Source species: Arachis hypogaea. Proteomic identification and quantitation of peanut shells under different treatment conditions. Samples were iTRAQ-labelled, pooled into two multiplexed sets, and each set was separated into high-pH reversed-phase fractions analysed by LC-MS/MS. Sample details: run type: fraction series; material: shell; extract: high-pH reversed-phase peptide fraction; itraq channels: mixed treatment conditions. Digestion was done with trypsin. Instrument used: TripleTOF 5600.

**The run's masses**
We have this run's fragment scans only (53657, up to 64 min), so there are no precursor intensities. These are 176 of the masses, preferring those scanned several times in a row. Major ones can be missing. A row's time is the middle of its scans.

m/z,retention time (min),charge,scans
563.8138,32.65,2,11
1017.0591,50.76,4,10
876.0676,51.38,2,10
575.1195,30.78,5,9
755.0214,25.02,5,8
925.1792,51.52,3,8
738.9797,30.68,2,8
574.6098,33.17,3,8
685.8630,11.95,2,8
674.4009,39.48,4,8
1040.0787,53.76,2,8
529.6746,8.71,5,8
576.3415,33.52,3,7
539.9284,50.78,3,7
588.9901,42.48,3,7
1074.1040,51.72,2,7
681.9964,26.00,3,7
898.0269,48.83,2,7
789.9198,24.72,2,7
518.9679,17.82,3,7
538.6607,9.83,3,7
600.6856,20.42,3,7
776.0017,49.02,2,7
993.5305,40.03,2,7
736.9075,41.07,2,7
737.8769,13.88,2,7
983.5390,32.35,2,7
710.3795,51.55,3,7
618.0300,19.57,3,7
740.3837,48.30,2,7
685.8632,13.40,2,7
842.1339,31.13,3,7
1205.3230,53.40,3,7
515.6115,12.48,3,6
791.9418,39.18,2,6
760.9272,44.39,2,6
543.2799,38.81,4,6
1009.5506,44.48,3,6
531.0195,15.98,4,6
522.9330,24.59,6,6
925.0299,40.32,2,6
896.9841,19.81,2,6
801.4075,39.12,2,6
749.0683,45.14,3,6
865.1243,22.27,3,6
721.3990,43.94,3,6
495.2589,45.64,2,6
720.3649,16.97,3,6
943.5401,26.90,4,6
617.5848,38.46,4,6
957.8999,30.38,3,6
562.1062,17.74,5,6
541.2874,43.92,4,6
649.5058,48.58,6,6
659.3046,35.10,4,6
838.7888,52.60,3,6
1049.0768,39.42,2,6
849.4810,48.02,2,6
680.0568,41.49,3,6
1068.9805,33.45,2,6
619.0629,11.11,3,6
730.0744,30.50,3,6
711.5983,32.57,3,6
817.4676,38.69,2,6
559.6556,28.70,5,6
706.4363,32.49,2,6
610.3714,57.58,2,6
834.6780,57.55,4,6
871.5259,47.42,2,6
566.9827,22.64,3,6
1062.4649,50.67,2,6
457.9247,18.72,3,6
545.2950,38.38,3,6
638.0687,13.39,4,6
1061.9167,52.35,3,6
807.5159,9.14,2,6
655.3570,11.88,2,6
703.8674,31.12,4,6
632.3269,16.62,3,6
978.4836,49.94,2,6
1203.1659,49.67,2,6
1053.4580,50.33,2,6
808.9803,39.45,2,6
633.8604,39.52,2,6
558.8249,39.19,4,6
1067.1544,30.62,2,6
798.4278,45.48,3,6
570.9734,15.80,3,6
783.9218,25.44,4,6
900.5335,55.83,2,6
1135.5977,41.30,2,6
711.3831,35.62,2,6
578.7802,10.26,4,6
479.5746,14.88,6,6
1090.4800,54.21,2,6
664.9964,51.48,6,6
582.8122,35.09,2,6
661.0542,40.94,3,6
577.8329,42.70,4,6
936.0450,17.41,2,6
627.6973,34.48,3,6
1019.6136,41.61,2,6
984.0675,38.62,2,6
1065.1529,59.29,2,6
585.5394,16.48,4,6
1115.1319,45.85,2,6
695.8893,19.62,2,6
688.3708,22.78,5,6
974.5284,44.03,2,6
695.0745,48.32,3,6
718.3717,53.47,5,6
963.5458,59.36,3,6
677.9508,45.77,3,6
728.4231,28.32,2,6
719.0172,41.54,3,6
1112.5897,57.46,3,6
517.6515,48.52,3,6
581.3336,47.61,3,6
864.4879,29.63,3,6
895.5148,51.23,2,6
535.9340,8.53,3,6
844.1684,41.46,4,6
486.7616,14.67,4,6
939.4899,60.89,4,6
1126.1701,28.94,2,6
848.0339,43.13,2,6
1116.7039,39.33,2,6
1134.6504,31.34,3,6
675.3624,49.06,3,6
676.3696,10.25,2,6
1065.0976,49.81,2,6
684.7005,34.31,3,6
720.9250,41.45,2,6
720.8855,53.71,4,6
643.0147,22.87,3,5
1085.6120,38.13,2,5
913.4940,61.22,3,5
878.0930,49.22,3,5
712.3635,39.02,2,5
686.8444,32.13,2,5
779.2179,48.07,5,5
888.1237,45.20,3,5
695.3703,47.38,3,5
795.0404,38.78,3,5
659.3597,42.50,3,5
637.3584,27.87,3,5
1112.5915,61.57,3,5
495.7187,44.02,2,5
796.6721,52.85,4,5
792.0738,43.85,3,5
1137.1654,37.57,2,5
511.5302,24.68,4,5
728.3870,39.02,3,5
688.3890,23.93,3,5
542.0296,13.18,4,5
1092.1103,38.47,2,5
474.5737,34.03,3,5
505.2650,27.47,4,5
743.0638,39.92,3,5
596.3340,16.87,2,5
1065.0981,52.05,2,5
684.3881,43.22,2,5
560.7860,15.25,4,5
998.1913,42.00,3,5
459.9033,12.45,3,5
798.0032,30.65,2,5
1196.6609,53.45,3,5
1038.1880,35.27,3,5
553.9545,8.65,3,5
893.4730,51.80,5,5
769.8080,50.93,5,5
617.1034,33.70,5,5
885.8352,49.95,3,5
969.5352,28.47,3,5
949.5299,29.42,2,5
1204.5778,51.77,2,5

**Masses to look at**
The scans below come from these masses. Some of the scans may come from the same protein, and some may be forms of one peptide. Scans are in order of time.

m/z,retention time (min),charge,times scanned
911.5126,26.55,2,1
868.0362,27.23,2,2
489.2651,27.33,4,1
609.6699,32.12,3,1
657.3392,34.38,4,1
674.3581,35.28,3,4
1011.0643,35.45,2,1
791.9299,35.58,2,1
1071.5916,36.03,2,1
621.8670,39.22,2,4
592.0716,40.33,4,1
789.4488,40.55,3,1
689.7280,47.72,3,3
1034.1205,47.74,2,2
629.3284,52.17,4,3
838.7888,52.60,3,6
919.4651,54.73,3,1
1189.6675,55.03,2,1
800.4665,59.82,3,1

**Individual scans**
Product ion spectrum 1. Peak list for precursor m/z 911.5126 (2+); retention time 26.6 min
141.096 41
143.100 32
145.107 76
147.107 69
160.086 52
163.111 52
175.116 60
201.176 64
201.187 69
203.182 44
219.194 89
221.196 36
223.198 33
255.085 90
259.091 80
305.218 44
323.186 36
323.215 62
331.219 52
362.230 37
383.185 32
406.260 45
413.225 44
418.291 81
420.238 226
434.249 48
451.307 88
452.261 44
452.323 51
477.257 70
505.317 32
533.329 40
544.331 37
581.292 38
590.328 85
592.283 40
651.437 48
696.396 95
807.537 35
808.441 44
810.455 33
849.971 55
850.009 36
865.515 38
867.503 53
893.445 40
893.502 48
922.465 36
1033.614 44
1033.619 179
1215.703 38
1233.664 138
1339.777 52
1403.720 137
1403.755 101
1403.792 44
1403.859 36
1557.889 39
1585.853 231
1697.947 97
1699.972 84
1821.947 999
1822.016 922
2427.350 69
Labelled peaks: 175.12 y1, 922.47 y9, 1233.66 y12, 1403.76 y14, 1822.02 p
Best candidate: [+304.2054]-NGIPLTTAAAANFTR, 0.90

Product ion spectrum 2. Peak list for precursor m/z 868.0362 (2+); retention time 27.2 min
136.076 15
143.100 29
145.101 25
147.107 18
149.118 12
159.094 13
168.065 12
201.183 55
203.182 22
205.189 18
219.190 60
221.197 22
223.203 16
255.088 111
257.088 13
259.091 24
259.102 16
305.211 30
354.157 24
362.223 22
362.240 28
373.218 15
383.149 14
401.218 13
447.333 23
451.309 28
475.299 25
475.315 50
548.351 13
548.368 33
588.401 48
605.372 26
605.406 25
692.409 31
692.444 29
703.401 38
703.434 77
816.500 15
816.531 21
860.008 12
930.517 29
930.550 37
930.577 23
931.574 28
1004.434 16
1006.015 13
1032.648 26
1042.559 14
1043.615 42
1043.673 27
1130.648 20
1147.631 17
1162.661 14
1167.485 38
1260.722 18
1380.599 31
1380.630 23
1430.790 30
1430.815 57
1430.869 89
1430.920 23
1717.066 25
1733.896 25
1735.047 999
Labelled peaks: 548.37 y2, 1032.65 y7, 1260.72 y9, 362.24 b1, 475.32 b2, 588.40 b3, 703.43 b4, 816.50 b5, 930.55 b6, 1130.65 y8-NH3, 1735.05 p, 305.21 whole tag
Best candidate: [+304.2054]-GLIDLNISGPK[+304.2054], 0.90

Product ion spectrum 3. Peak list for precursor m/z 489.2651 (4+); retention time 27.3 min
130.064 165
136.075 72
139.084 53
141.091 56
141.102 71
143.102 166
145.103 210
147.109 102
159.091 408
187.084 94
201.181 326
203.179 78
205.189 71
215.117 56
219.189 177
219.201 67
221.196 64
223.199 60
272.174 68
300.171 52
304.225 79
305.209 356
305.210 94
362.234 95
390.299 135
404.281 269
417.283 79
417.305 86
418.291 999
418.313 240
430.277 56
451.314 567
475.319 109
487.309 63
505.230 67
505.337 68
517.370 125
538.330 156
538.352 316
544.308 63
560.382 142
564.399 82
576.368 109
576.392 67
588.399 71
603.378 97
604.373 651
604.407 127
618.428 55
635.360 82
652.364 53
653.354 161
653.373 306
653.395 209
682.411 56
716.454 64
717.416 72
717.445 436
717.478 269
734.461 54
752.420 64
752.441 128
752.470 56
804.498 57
Labelled peaks: none
Best candidate: unknown

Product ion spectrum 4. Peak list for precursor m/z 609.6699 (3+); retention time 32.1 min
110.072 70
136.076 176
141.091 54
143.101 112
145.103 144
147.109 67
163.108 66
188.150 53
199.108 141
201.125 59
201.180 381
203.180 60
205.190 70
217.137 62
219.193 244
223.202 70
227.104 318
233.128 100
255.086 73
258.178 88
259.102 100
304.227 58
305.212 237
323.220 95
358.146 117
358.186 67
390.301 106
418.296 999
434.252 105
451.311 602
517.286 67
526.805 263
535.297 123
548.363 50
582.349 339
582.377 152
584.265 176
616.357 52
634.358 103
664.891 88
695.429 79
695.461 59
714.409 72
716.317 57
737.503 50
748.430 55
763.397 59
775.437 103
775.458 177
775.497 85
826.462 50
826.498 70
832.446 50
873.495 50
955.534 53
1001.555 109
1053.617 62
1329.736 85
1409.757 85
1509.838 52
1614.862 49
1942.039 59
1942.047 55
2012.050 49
Labelled peaks: 451.31 y1, 582.35 y2, 826.50 y4, 955.53 y5, 1409.76 y9, 418.30 b1, 775.46 b4, 1001.56 b6, 390.30 a1, 584.27 internal PPYPE, 136.08 imm(Y), 305.21 whole tag
Best candidate: [+304.2054]-LPPYPEMIMK[+304.2054], 0.99

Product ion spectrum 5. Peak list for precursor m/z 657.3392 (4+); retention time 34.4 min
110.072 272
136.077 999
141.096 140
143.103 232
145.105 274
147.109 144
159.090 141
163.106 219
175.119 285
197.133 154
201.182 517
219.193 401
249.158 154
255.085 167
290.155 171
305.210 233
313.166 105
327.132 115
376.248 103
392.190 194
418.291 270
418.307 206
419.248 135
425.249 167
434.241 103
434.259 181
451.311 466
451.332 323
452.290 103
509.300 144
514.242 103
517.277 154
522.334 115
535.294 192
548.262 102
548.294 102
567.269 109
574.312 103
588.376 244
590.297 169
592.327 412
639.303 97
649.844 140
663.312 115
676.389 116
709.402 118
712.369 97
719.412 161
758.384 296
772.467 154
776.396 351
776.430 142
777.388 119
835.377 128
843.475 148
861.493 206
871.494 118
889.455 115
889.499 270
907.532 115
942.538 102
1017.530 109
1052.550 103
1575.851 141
Labelled peaks: 451.31 y1, 588.38 y2, 649.84 y8++, 434.26 b1, 535.29 b2, 592.33 b3, 776.40 b5, 889.50 b6, 1052.55 b7, 574.31 b3-H2O, 758.38 b5-H2O, 871.49 b6-H2O, 861.49 a6, 110.07 imm(H), 136.08 imm(Y), 305.21 whole tag
Best candidate: [+304.2054]-ETGPSLYYIDYIATM[+15.9949]HK[+304.2054], 0.99

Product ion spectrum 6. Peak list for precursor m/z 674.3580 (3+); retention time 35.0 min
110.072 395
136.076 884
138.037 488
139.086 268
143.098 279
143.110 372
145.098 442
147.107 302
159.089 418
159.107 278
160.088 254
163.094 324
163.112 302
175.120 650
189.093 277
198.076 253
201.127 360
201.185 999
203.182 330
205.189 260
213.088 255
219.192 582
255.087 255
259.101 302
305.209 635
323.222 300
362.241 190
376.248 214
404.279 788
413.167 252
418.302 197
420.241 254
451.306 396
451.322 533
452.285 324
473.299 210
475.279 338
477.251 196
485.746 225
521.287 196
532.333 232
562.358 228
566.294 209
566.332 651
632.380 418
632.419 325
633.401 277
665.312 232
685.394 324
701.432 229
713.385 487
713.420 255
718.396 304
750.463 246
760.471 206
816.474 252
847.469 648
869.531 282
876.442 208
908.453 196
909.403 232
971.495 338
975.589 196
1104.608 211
Labelled peaks: 175.12 y1, 160.09 y3++, 477.25 y5, 665.31 y7, 404.28 b1, 632.38 b3, 305.21 whole tag
Best candidate: [+304.2054]-VIDPASILQDTSASGSR, 0.90

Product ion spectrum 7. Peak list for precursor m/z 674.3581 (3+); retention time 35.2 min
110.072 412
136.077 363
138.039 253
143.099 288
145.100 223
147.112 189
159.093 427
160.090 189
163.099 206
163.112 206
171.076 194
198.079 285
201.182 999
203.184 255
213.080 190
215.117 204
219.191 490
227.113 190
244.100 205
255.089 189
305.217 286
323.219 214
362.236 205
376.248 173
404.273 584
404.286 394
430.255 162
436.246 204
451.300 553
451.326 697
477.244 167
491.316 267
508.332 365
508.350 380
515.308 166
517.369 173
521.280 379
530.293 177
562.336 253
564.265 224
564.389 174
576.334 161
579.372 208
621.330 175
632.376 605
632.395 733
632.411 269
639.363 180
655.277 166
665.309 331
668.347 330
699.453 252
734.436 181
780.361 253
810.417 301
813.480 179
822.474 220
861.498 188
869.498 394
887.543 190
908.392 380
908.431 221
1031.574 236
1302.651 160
The same precursor as scan 6 and at about the same time. Recurring here: that scan's b1, b3, y3++, y5 and y7.
Labelled peaks: 160.09 y3++, 477.24 y5, 564.27 y6, 665.31 y7, 780.36 y8, 908.39 y9, 404.29 b1, 517.37 b2, 632.40 b3, 869.50 b6-H2O
Best candidate: [+304.2054]-VIDPASILQDTSASGSR, 0.99

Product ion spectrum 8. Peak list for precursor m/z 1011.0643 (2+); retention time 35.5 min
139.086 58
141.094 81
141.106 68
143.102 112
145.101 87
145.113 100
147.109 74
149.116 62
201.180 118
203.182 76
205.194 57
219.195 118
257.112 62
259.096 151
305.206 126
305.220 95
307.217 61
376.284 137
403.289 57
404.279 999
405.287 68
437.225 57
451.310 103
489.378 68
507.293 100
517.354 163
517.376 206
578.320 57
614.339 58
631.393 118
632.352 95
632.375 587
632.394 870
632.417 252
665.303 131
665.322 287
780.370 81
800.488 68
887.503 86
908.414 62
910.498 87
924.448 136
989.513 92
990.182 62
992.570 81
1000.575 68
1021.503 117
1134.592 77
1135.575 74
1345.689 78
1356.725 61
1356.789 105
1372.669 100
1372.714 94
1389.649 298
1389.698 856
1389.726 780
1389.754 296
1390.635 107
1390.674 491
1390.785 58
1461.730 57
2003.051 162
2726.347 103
Same neutral mass as scan 7, at another charge and at about the same time. Recurring here: that scan's b1, b2, b3 and y7.
Labelled peaks: 665.32 y7, 908.41 y9, 1021.50 y10, 1134.59 y11, 1389.70 y14, 404.28 b1, 517.38 b2, 632.39 b3, 800.49 b5, 887.50 b6, 1356.79 b10, 1372.67 y14-NH3, 376.28 a1, 489.38 a2
Best candidate: [+304.2054]-VIDPASILQDTSASGSR, 0.90

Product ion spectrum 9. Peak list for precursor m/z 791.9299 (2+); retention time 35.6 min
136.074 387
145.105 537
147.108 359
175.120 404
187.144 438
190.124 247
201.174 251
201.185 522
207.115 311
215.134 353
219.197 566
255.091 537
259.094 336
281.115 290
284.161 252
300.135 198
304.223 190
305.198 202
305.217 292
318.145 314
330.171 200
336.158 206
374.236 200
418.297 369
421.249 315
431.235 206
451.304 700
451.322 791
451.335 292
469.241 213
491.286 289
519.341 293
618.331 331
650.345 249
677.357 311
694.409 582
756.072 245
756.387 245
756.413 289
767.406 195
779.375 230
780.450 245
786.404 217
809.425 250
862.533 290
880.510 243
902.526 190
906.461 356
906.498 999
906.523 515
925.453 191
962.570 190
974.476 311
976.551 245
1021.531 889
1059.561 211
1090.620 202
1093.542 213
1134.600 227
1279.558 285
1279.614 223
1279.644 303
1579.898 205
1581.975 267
Labelled peaks: 451.32 y1, 694.41 y3, 906.50 y5, 1021.53 y6, 1134.60 y7, 677.36 b6, 284.16 b3-H2O, 431.24 b4-H2O, 756.39 b7-H2O, 187.14 a2, 318.15 internal TSF-H2O, 336.16 internal TSF
Best candidate: ITSFLDPDGWK[+304.2054], 0.99

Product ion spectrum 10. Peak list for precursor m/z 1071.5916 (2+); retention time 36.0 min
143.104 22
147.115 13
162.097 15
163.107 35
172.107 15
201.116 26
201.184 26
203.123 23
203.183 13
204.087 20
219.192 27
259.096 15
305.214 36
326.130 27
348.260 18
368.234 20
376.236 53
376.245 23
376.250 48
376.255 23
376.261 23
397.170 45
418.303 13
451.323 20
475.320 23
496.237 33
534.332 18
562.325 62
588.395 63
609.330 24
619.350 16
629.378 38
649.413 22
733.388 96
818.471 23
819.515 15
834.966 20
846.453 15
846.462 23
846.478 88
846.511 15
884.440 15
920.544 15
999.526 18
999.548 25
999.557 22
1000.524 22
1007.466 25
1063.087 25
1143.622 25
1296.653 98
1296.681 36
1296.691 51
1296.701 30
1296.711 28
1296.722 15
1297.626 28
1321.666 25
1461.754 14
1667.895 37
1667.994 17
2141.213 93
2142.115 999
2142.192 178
Labelled peaks: 629.38 y5, 999.53 y9, 1296.65 y12, 376.25 b1, 562.33 b2, 619.35 b3, 733.39 b4, 846.48 b5, 534.33 a2, 305.21 whole tag
Best candidate: [+304.2054]-AWGNIPAEGPSEPFPLR, 0.90

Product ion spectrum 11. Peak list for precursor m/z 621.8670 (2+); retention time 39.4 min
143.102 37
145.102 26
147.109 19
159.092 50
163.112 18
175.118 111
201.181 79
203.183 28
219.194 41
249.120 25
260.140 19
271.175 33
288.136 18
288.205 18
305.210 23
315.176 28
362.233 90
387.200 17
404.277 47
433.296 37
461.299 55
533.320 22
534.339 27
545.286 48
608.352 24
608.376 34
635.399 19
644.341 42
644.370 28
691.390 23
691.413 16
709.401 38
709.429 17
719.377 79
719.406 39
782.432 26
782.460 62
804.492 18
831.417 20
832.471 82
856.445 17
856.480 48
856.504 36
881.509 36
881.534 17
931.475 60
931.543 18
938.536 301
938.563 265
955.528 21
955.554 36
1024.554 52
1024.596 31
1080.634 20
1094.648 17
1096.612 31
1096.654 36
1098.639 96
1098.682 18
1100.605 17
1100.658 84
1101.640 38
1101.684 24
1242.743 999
Labelled peaks: 175.12 y1, 288.21 y2, 534.34 y4, 635.40 y5, 782.46 y6, 881.53 y7, 362.23 b1, 461.30 b2, 608.38 b3, 709.43 b4, 856.48 b5, 955.55 b6, 271.18 y2-NH3, 691.41 b4-H2O
Best candidate: [+304.2054]-GVFTFVLR, 0.99

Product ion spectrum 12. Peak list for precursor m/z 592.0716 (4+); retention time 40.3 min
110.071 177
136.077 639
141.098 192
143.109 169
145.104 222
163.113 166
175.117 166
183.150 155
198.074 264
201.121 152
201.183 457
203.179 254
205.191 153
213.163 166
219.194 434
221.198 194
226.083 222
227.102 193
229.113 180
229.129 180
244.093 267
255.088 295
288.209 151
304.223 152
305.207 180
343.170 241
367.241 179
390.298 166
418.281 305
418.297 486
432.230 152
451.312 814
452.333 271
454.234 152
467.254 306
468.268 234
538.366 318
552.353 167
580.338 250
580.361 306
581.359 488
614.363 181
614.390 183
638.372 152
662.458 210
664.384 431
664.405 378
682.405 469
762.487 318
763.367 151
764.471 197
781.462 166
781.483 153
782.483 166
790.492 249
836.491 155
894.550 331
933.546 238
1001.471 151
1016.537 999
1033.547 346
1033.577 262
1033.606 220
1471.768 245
Labelled peaks: 451.31 y1, 1016.54 y6, 1471.77 y10, 418.30 b1, 581.36 b2, 682.41 b3, 781.48 b4, 894.55 b5, 664.41 b3-H2O, 390.30 a1, 110.07 imm(H), 136.08 imm(Y)
Best candidate: [+304.2054]-LYTVLVENLPEDHSK[+304.2054], 0.99

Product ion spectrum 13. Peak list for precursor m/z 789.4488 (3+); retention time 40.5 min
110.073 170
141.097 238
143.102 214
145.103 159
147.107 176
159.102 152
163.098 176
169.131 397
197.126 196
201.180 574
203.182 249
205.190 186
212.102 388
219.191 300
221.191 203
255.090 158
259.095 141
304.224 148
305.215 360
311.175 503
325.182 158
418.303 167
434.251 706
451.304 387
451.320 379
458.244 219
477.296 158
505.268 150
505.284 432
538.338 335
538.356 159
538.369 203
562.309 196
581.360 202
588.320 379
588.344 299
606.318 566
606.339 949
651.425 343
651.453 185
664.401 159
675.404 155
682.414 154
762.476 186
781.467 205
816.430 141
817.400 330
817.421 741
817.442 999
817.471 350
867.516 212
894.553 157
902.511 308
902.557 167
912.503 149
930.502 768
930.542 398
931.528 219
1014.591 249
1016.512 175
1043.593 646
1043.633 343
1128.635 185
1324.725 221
Labelled peaks: 451.32 y1, 538.36 y2, 675.40 y3, 1016.51 y6, 418.30 b1, 581.36 b2, 682.41 b3, 781.47 b4, 894.55 b5, 664.40 b3-H2O, 110.07 imm(H), 305.22 whole tag
Best candidate: [+304.2054]-LYTVLVENLPEDHSK[+304.2054] via the M+1 peak, 0.70; alternatively [+304.2054]-LYTVLVEN[+0.9840]LPEDHSK[+304.2054], 0.15
The 1 Da shift has two readings: isotope or deamidation.

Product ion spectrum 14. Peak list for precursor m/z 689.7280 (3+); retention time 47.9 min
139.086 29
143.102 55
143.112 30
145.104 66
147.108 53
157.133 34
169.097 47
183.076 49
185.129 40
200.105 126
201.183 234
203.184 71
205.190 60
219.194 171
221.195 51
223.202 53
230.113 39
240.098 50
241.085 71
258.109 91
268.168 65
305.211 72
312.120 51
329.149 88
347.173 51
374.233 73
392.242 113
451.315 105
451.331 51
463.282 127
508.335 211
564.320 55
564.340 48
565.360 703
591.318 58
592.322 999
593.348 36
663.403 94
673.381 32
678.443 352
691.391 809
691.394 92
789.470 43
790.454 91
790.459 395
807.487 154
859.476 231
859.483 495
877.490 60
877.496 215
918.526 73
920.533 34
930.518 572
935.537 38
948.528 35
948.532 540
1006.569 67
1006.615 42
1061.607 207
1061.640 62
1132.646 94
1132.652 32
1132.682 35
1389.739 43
Labelled peaks: 451.32 y1, 508.34 y2, 565.36 y3, 678.44 y4, 807.49 y5, 935.54 y6, 1006.57 y7, 392.24 b1, 463.28 b2, 592.32 b3, 691.39 b4, 790.46 b5, 877.50 b6, 948.53 b7, 1061.61 b8, 1132.65 b9, 1389.74 b11, 789.47 y5-H2O, 918.53 y6-NH3, 673.38 b4-H2O, 859.48 b6-H2O, 930.52 b7-H2O, 564.32 a3, 920.53 a7, 157.13 internal AI-CO, 185.13 internal AI, 230.11 internal QE-CO, 240.10 internal QE-H2O, 258.11 internal QE, 305.21 whole tag
Best candidate: [+304.2054]-SAEVVSAIAQELGGK[+304.2054], 0.99

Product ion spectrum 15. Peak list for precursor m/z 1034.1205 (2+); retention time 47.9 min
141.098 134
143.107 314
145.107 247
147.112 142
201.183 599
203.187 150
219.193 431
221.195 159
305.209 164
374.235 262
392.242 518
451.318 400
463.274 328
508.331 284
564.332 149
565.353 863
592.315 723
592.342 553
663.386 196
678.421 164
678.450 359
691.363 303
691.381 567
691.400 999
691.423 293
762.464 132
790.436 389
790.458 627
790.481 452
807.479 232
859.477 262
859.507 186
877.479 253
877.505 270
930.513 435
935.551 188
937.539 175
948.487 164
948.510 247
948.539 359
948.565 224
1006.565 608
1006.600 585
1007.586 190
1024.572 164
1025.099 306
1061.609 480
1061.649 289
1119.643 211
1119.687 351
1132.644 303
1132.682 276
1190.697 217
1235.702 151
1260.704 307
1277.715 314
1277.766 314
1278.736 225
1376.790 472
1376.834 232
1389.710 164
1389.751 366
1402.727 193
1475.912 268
The same neutral mass as scan 14, at another charge and at about the same time. Shared peaks include scan 14's b9, b11, y1, y2, y3, y4, y5 and y6.
Labelled peaks: 451.32 y1, 508.33 y2, 565.35 y3, 678.45 y4, 807.48 y5, 935.55 y6, 1006.60 y7, 1119.69 y8, 1190.70 y9, 1277.72 y10, 1376.79 y11, 392.24 b1, 463.27 b2, 592.32 b3, 691.40 b4, 790.46 b5, 877.51 b6, 948.54 b7, 1061.61 b8, 1132.64 b9, 1260.70 b10, 1389.75 b11, 859.48 b6-H2O, 930.51 b7-H2O, 564.33 a3, 762.46 a5, 1025.10 p-H2O++, 305.21 whole tag
Best candidate: [+304.2054]-SAEVVSAIAQELGGK[+304.2054], 0.99

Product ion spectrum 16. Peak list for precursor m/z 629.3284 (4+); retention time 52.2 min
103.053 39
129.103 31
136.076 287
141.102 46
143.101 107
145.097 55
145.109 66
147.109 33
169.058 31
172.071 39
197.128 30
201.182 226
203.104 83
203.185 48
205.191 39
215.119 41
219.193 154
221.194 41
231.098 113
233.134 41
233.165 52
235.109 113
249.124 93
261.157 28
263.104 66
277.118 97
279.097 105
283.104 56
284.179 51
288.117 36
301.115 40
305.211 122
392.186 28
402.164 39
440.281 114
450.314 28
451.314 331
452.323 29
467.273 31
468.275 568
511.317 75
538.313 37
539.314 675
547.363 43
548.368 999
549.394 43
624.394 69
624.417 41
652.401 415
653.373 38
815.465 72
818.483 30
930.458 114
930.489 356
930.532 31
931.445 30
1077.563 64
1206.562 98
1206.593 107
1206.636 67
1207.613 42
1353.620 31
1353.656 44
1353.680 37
Labelled peaks: 451.31 y1, 548.37 y2, 468.28 b1, 539.31 b2, 652.40 b3, 815.47 b4, 930.49 b5, 1077.56 b6, 1206.59 b7, 1353.66 b8, 930.53 y6-NH3, 440.28 a1, 511.32 a2, 624.39 a3, 172.07 internal GN, 197.13 internal VP, 203.10 internal TE-CO, 231.10 internal TE, 233.17 internal FL-CO, 235.11 internal DF-CO, 249.12 internal FE-CO, 261.16 internal FL, 263.10 internal DF, 277.12 internal FE, 279.10 internal YD, 283.10 internal EGN-H2O, 288.12 internal TEG, 301.12 internal EGN, 402.16 internal TEGN, 136.08 imm(Y), 305.21 whole tag
Best candidate: [+304.2054]-YAIYDFEFLTEGNVPK[+304.2054], 0.99

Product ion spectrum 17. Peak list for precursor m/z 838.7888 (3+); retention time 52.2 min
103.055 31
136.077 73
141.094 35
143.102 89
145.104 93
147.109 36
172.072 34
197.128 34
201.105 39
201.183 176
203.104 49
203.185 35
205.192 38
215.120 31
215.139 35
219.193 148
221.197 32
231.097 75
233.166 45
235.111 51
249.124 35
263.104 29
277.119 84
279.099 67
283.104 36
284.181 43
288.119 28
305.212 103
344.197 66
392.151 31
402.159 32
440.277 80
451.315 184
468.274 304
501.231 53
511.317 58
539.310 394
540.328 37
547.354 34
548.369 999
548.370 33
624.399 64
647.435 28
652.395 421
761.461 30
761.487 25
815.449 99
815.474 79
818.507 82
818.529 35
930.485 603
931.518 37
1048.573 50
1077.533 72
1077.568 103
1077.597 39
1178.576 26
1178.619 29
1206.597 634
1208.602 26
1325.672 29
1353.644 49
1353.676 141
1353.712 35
The same neutral mass as scan 16, in a different charge state and at about the same time. The peaks in common include scan 16's b3, b4, b5, b6, b7, b8, y1 and y2.
Labelled peaks: 451.32 y1, 548.37 y2, 647.44 y3, 761.49 y4, 818.51 y5, 468.27 b1, 539.31 b2, 652.40 b3, 815.45 b4, 930.49 b5, 1077.57 b6, 1206.60 b7, 1353.68 b8, 440.28 a1, 511.32 a2, 624.40 a3, 1325.67 a8, 172.07 internal GN, 197.13 internal VP, 203.10 internal TE-CO, 215.14 internal LT, 231.10 internal TE, 249.12 internal FE-CO, 263.10 internal DF, 277.12 internal FE, 279.10 internal YD, 288.12 internal TEG, 402.16 internal TEGN, 136.08 imm(Y), 305.21 whole tag
Best candidate: [+304.2054]-YAIYDFEFLTEGNVPK[+304.2054], 0.99

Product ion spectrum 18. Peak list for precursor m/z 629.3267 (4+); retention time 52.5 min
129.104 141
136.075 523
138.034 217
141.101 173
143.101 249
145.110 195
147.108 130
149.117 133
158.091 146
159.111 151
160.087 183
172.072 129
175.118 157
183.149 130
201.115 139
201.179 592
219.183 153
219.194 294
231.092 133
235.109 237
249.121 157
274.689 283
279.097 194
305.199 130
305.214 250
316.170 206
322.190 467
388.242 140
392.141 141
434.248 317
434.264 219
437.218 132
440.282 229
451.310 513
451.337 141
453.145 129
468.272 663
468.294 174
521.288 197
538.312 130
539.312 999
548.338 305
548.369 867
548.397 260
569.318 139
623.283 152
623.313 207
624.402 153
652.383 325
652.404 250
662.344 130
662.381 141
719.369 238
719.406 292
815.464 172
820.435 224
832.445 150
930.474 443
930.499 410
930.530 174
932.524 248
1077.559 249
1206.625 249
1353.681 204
The same precursor as scan 16 and at about the same time. The peaks in common include scan 16's b2, b3, b4, b5, b6, b8, y1 and y2.
Labelled peaks: 451.31 y1, 548.37 y2, 274.69 y2++, 719.41 y10++, 468.27 b1, 539.31 b2, 652.40 b3, 815.46 b4, 930.50 b5, 1077.56 b6, 1353.68 b8, 930.53 y6-NH3, 440.28 a1, 624.40 a3, 136.08 imm(Y), 305.21 whole tag
Best candidate: [+304.2054]-YAIYDFEFLTEGNVPK[+304.2054], 0.99

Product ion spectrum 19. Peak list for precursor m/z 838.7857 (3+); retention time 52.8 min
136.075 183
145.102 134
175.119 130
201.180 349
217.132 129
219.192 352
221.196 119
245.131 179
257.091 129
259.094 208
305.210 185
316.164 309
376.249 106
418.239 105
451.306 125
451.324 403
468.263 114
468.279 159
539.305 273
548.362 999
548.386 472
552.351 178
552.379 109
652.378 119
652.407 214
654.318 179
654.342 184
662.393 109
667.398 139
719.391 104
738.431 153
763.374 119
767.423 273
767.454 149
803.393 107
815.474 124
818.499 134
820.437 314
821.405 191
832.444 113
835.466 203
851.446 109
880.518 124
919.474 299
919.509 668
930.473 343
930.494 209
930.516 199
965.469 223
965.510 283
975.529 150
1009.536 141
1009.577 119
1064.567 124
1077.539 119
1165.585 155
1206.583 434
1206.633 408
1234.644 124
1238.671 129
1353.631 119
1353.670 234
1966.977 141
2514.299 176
Same precursor as scan 17. Shared peaks include scan 17's b2, b3, b5, b7, b8, y1, y2 and y5.
Labelled peaks: 451.32 y1, 548.36 y2, 818.50 y5, 719.39 y10++, 468.28 b1, 539.31 b2, 652.41 b3, 815.47 b4, 930.49 b5, 1077.54 b6, 1206.58 b7, 1353.67 b8, 1966.98 b14, 930.52 y6-NH3, 136.08 imm(Y)
Best candidate: [+304.2054]-YAIYDFEFLTEGNVPK[+304.2054], 0.99

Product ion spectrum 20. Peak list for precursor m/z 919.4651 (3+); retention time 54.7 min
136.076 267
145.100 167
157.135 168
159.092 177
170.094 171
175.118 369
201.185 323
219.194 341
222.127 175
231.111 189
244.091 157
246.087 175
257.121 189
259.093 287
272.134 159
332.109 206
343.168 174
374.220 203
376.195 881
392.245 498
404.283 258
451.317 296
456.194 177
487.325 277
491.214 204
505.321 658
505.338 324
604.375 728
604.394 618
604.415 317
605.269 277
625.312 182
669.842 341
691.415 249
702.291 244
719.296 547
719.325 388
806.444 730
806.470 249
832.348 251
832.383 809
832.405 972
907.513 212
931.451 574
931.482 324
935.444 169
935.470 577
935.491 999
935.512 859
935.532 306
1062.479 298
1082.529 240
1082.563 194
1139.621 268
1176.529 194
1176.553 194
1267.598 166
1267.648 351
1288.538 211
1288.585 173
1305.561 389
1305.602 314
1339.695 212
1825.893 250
Labelled peaks: 175.12 y1, 376.20 y3, 491.21 y4, 605.27 y5, 719.30 y6, 832.38 y7, 931.45 y8, 1062.48 y9, 1176.55 y10, 1305.60 y11, 392.25 b1, 505.32 b2, 604.39 b3, 806.44 b5, 935.49 b6, 1082.56 b7, 1267.65 b9, 1825.89 b14, 272.13 y2-NH3, 702.29 y6-NH3, 1288.54 y11-NH3, 487.33 b2-H2O, 244.09 internal EN, 257.12 internal GQA, 332.11 internal SDE
Best candidate: [+304.2054]-SIVSDEFGQALENMVINNDSNR, 0.99

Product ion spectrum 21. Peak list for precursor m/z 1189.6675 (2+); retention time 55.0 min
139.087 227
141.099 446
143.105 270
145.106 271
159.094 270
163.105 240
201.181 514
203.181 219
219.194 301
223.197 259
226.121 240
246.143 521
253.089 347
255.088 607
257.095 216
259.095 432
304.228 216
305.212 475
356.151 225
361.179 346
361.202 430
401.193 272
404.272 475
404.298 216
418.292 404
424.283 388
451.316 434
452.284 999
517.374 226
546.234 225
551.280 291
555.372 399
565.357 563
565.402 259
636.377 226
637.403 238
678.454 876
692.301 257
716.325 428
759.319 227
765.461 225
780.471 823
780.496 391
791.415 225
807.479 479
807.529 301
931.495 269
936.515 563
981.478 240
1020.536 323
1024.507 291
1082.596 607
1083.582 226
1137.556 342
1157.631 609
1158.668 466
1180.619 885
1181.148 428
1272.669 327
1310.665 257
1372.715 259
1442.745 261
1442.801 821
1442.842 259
Labelled peaks: 555.37 y5, 780.47 y7, 1157.63 y10, 1272.67 y11, 1442.75 y13, 452.28 b1, 565.36 b2, 678.45 b3, 807.48 b4, 424.28 a1, 1181.15 p-NH3++, 305.21 whole tag
Best candidate: [+304.2054]-FLLEEGLDFTEPQPGLLR, 0.99

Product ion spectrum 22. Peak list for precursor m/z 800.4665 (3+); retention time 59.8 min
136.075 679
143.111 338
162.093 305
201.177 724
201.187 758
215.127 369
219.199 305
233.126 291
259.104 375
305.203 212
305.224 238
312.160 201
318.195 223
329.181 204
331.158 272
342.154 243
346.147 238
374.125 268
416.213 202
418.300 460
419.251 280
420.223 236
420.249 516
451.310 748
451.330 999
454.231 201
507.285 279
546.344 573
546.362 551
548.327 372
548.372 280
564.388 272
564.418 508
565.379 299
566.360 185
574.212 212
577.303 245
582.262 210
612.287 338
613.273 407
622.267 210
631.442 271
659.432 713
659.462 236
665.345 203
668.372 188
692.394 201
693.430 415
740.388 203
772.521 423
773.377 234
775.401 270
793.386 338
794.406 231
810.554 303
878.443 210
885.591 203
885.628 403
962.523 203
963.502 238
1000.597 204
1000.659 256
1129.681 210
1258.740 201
Labelled peaks: 451.31 y1, 810.55 y4, 418.30 b1, 546.36 b2, 659.43 b3, 772.52 b4, 885.59 b5, 1129.68 b7, 1258.74 b8, 631.44 a3
Best candidate: [+304.2054]-LQIILDEEAEMFVLK[+304.2054], 0.99

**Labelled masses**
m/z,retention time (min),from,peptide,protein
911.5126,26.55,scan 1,[+304.2054]-NGIPLTTAAAANFTR,Proteasome subunit beta (A0A445A0P3)
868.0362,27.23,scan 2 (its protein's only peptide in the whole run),[+304.2054]-GLIDLNISGPK[+304.2054],ENTH domain-containing protein (A0A444YVZ3) (rests on one peptide)
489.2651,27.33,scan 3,no label,-
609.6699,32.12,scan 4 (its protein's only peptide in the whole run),[+304.2054]-LPPYPEMIMK[+304.2054],H15 domain-containing protein (A0A444ZW37) (rests on one peptide)
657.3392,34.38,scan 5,[+304.2054]-ETGPSLYYIDYIATM[+15.9949]HK[+304.2054],Proteasome subunit beta (A0A445A0P3)
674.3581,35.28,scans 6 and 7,[+304.2054]-VIDPASILQDTSASGSR,Protein FAM91A1 (A0A445DKT4)
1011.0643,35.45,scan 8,[+304.2054]-VIDPASILQDTSASGSR,Protein FAM91A1 (A0A445DKT4)
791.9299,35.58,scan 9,ITSFLDPDGWK[+304.2054],lactoylglutathione lyase (A0A445EL39)
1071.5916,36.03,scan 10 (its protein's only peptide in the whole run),[+304.2054]-AWGNIPAEGPSEPFPLR,RRM domain-containing protein (A0A445APD4) (rests on one peptide)
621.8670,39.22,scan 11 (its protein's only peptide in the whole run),[+304.2054]-GVFTFVLR,60S acidic ribosomal protein P3 (A0A445DN04) (rests on one peptide)
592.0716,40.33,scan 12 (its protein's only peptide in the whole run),[+304.2054]-LYTVLVENLPEDHSK[+304.2054],La-related protein 6A (A0A445BCG4) (rests on one peptide)
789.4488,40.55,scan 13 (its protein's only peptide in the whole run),[+304.2054]-LYTVLVENLPEDHSK[+304.2054] via the M+1 peak (uncertain),La-related protein 6A (A0A445BCG4) (rests on one peptide)
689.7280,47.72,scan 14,[+304.2054]-SAEVVSAIAQELGGK[+304.2054],lactoylglutathione lyase (A0A445EL39)
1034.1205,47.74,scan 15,[+304.2054]-SAEVVSAIAQELGGK[+304.2054],lactoylglutathione lyase (A0A445EL39)
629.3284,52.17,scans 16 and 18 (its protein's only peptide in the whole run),[+304.2054]-YAIYDFEFLTEGNVPK[+304.2054],ADF-H domain-containing protein (A0A444XQ95) (rests on one peptide)
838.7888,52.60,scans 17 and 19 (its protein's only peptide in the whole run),[+304.2054]-YAIYDFEFLTEGNVPK[+304.2054],ADF-H domain-containing protein (A0A444XQ95) (rests on one peptide)
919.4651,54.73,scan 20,[+304.2054]-SIVSDEFGQALENMVINNDSNR,Protein FAM91A1 (A0A445DKT4)
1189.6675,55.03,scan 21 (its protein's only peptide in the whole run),[+304.2054]-FLLEEGLDFTEPQPGLLR,Smr domain-containing protein (A0A445B4S2) (rests on one peptide)
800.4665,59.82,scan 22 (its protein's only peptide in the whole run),[+304.2054]-LQIILDEEAEMFVLK[+304.2054],PWI domain-containing protein (A0A445DPI4) (rests on one peptide)

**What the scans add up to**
- Scans 1 and 5: 2 peptides of Proteasome subunit beta (Ahy_B03g065046, A0A445A0P3). These scans cover residues 71-85 and 109-125 of its 204 residues.
- Scans 6, 7, 8 and 20: 2 peptides of Protein FAM91A1 (Ahy_A04g021560, A0A445DKT4). These scans cover residues 308-324 and 326-347 of its 970 residues.
- Scans 9, 14 and 15: 2 peptides of lactoylglutathione lyase (Ahy_A01g000788, A0A445EL39). These scans cover residues 227-241 and 256-266 of its 280 residues.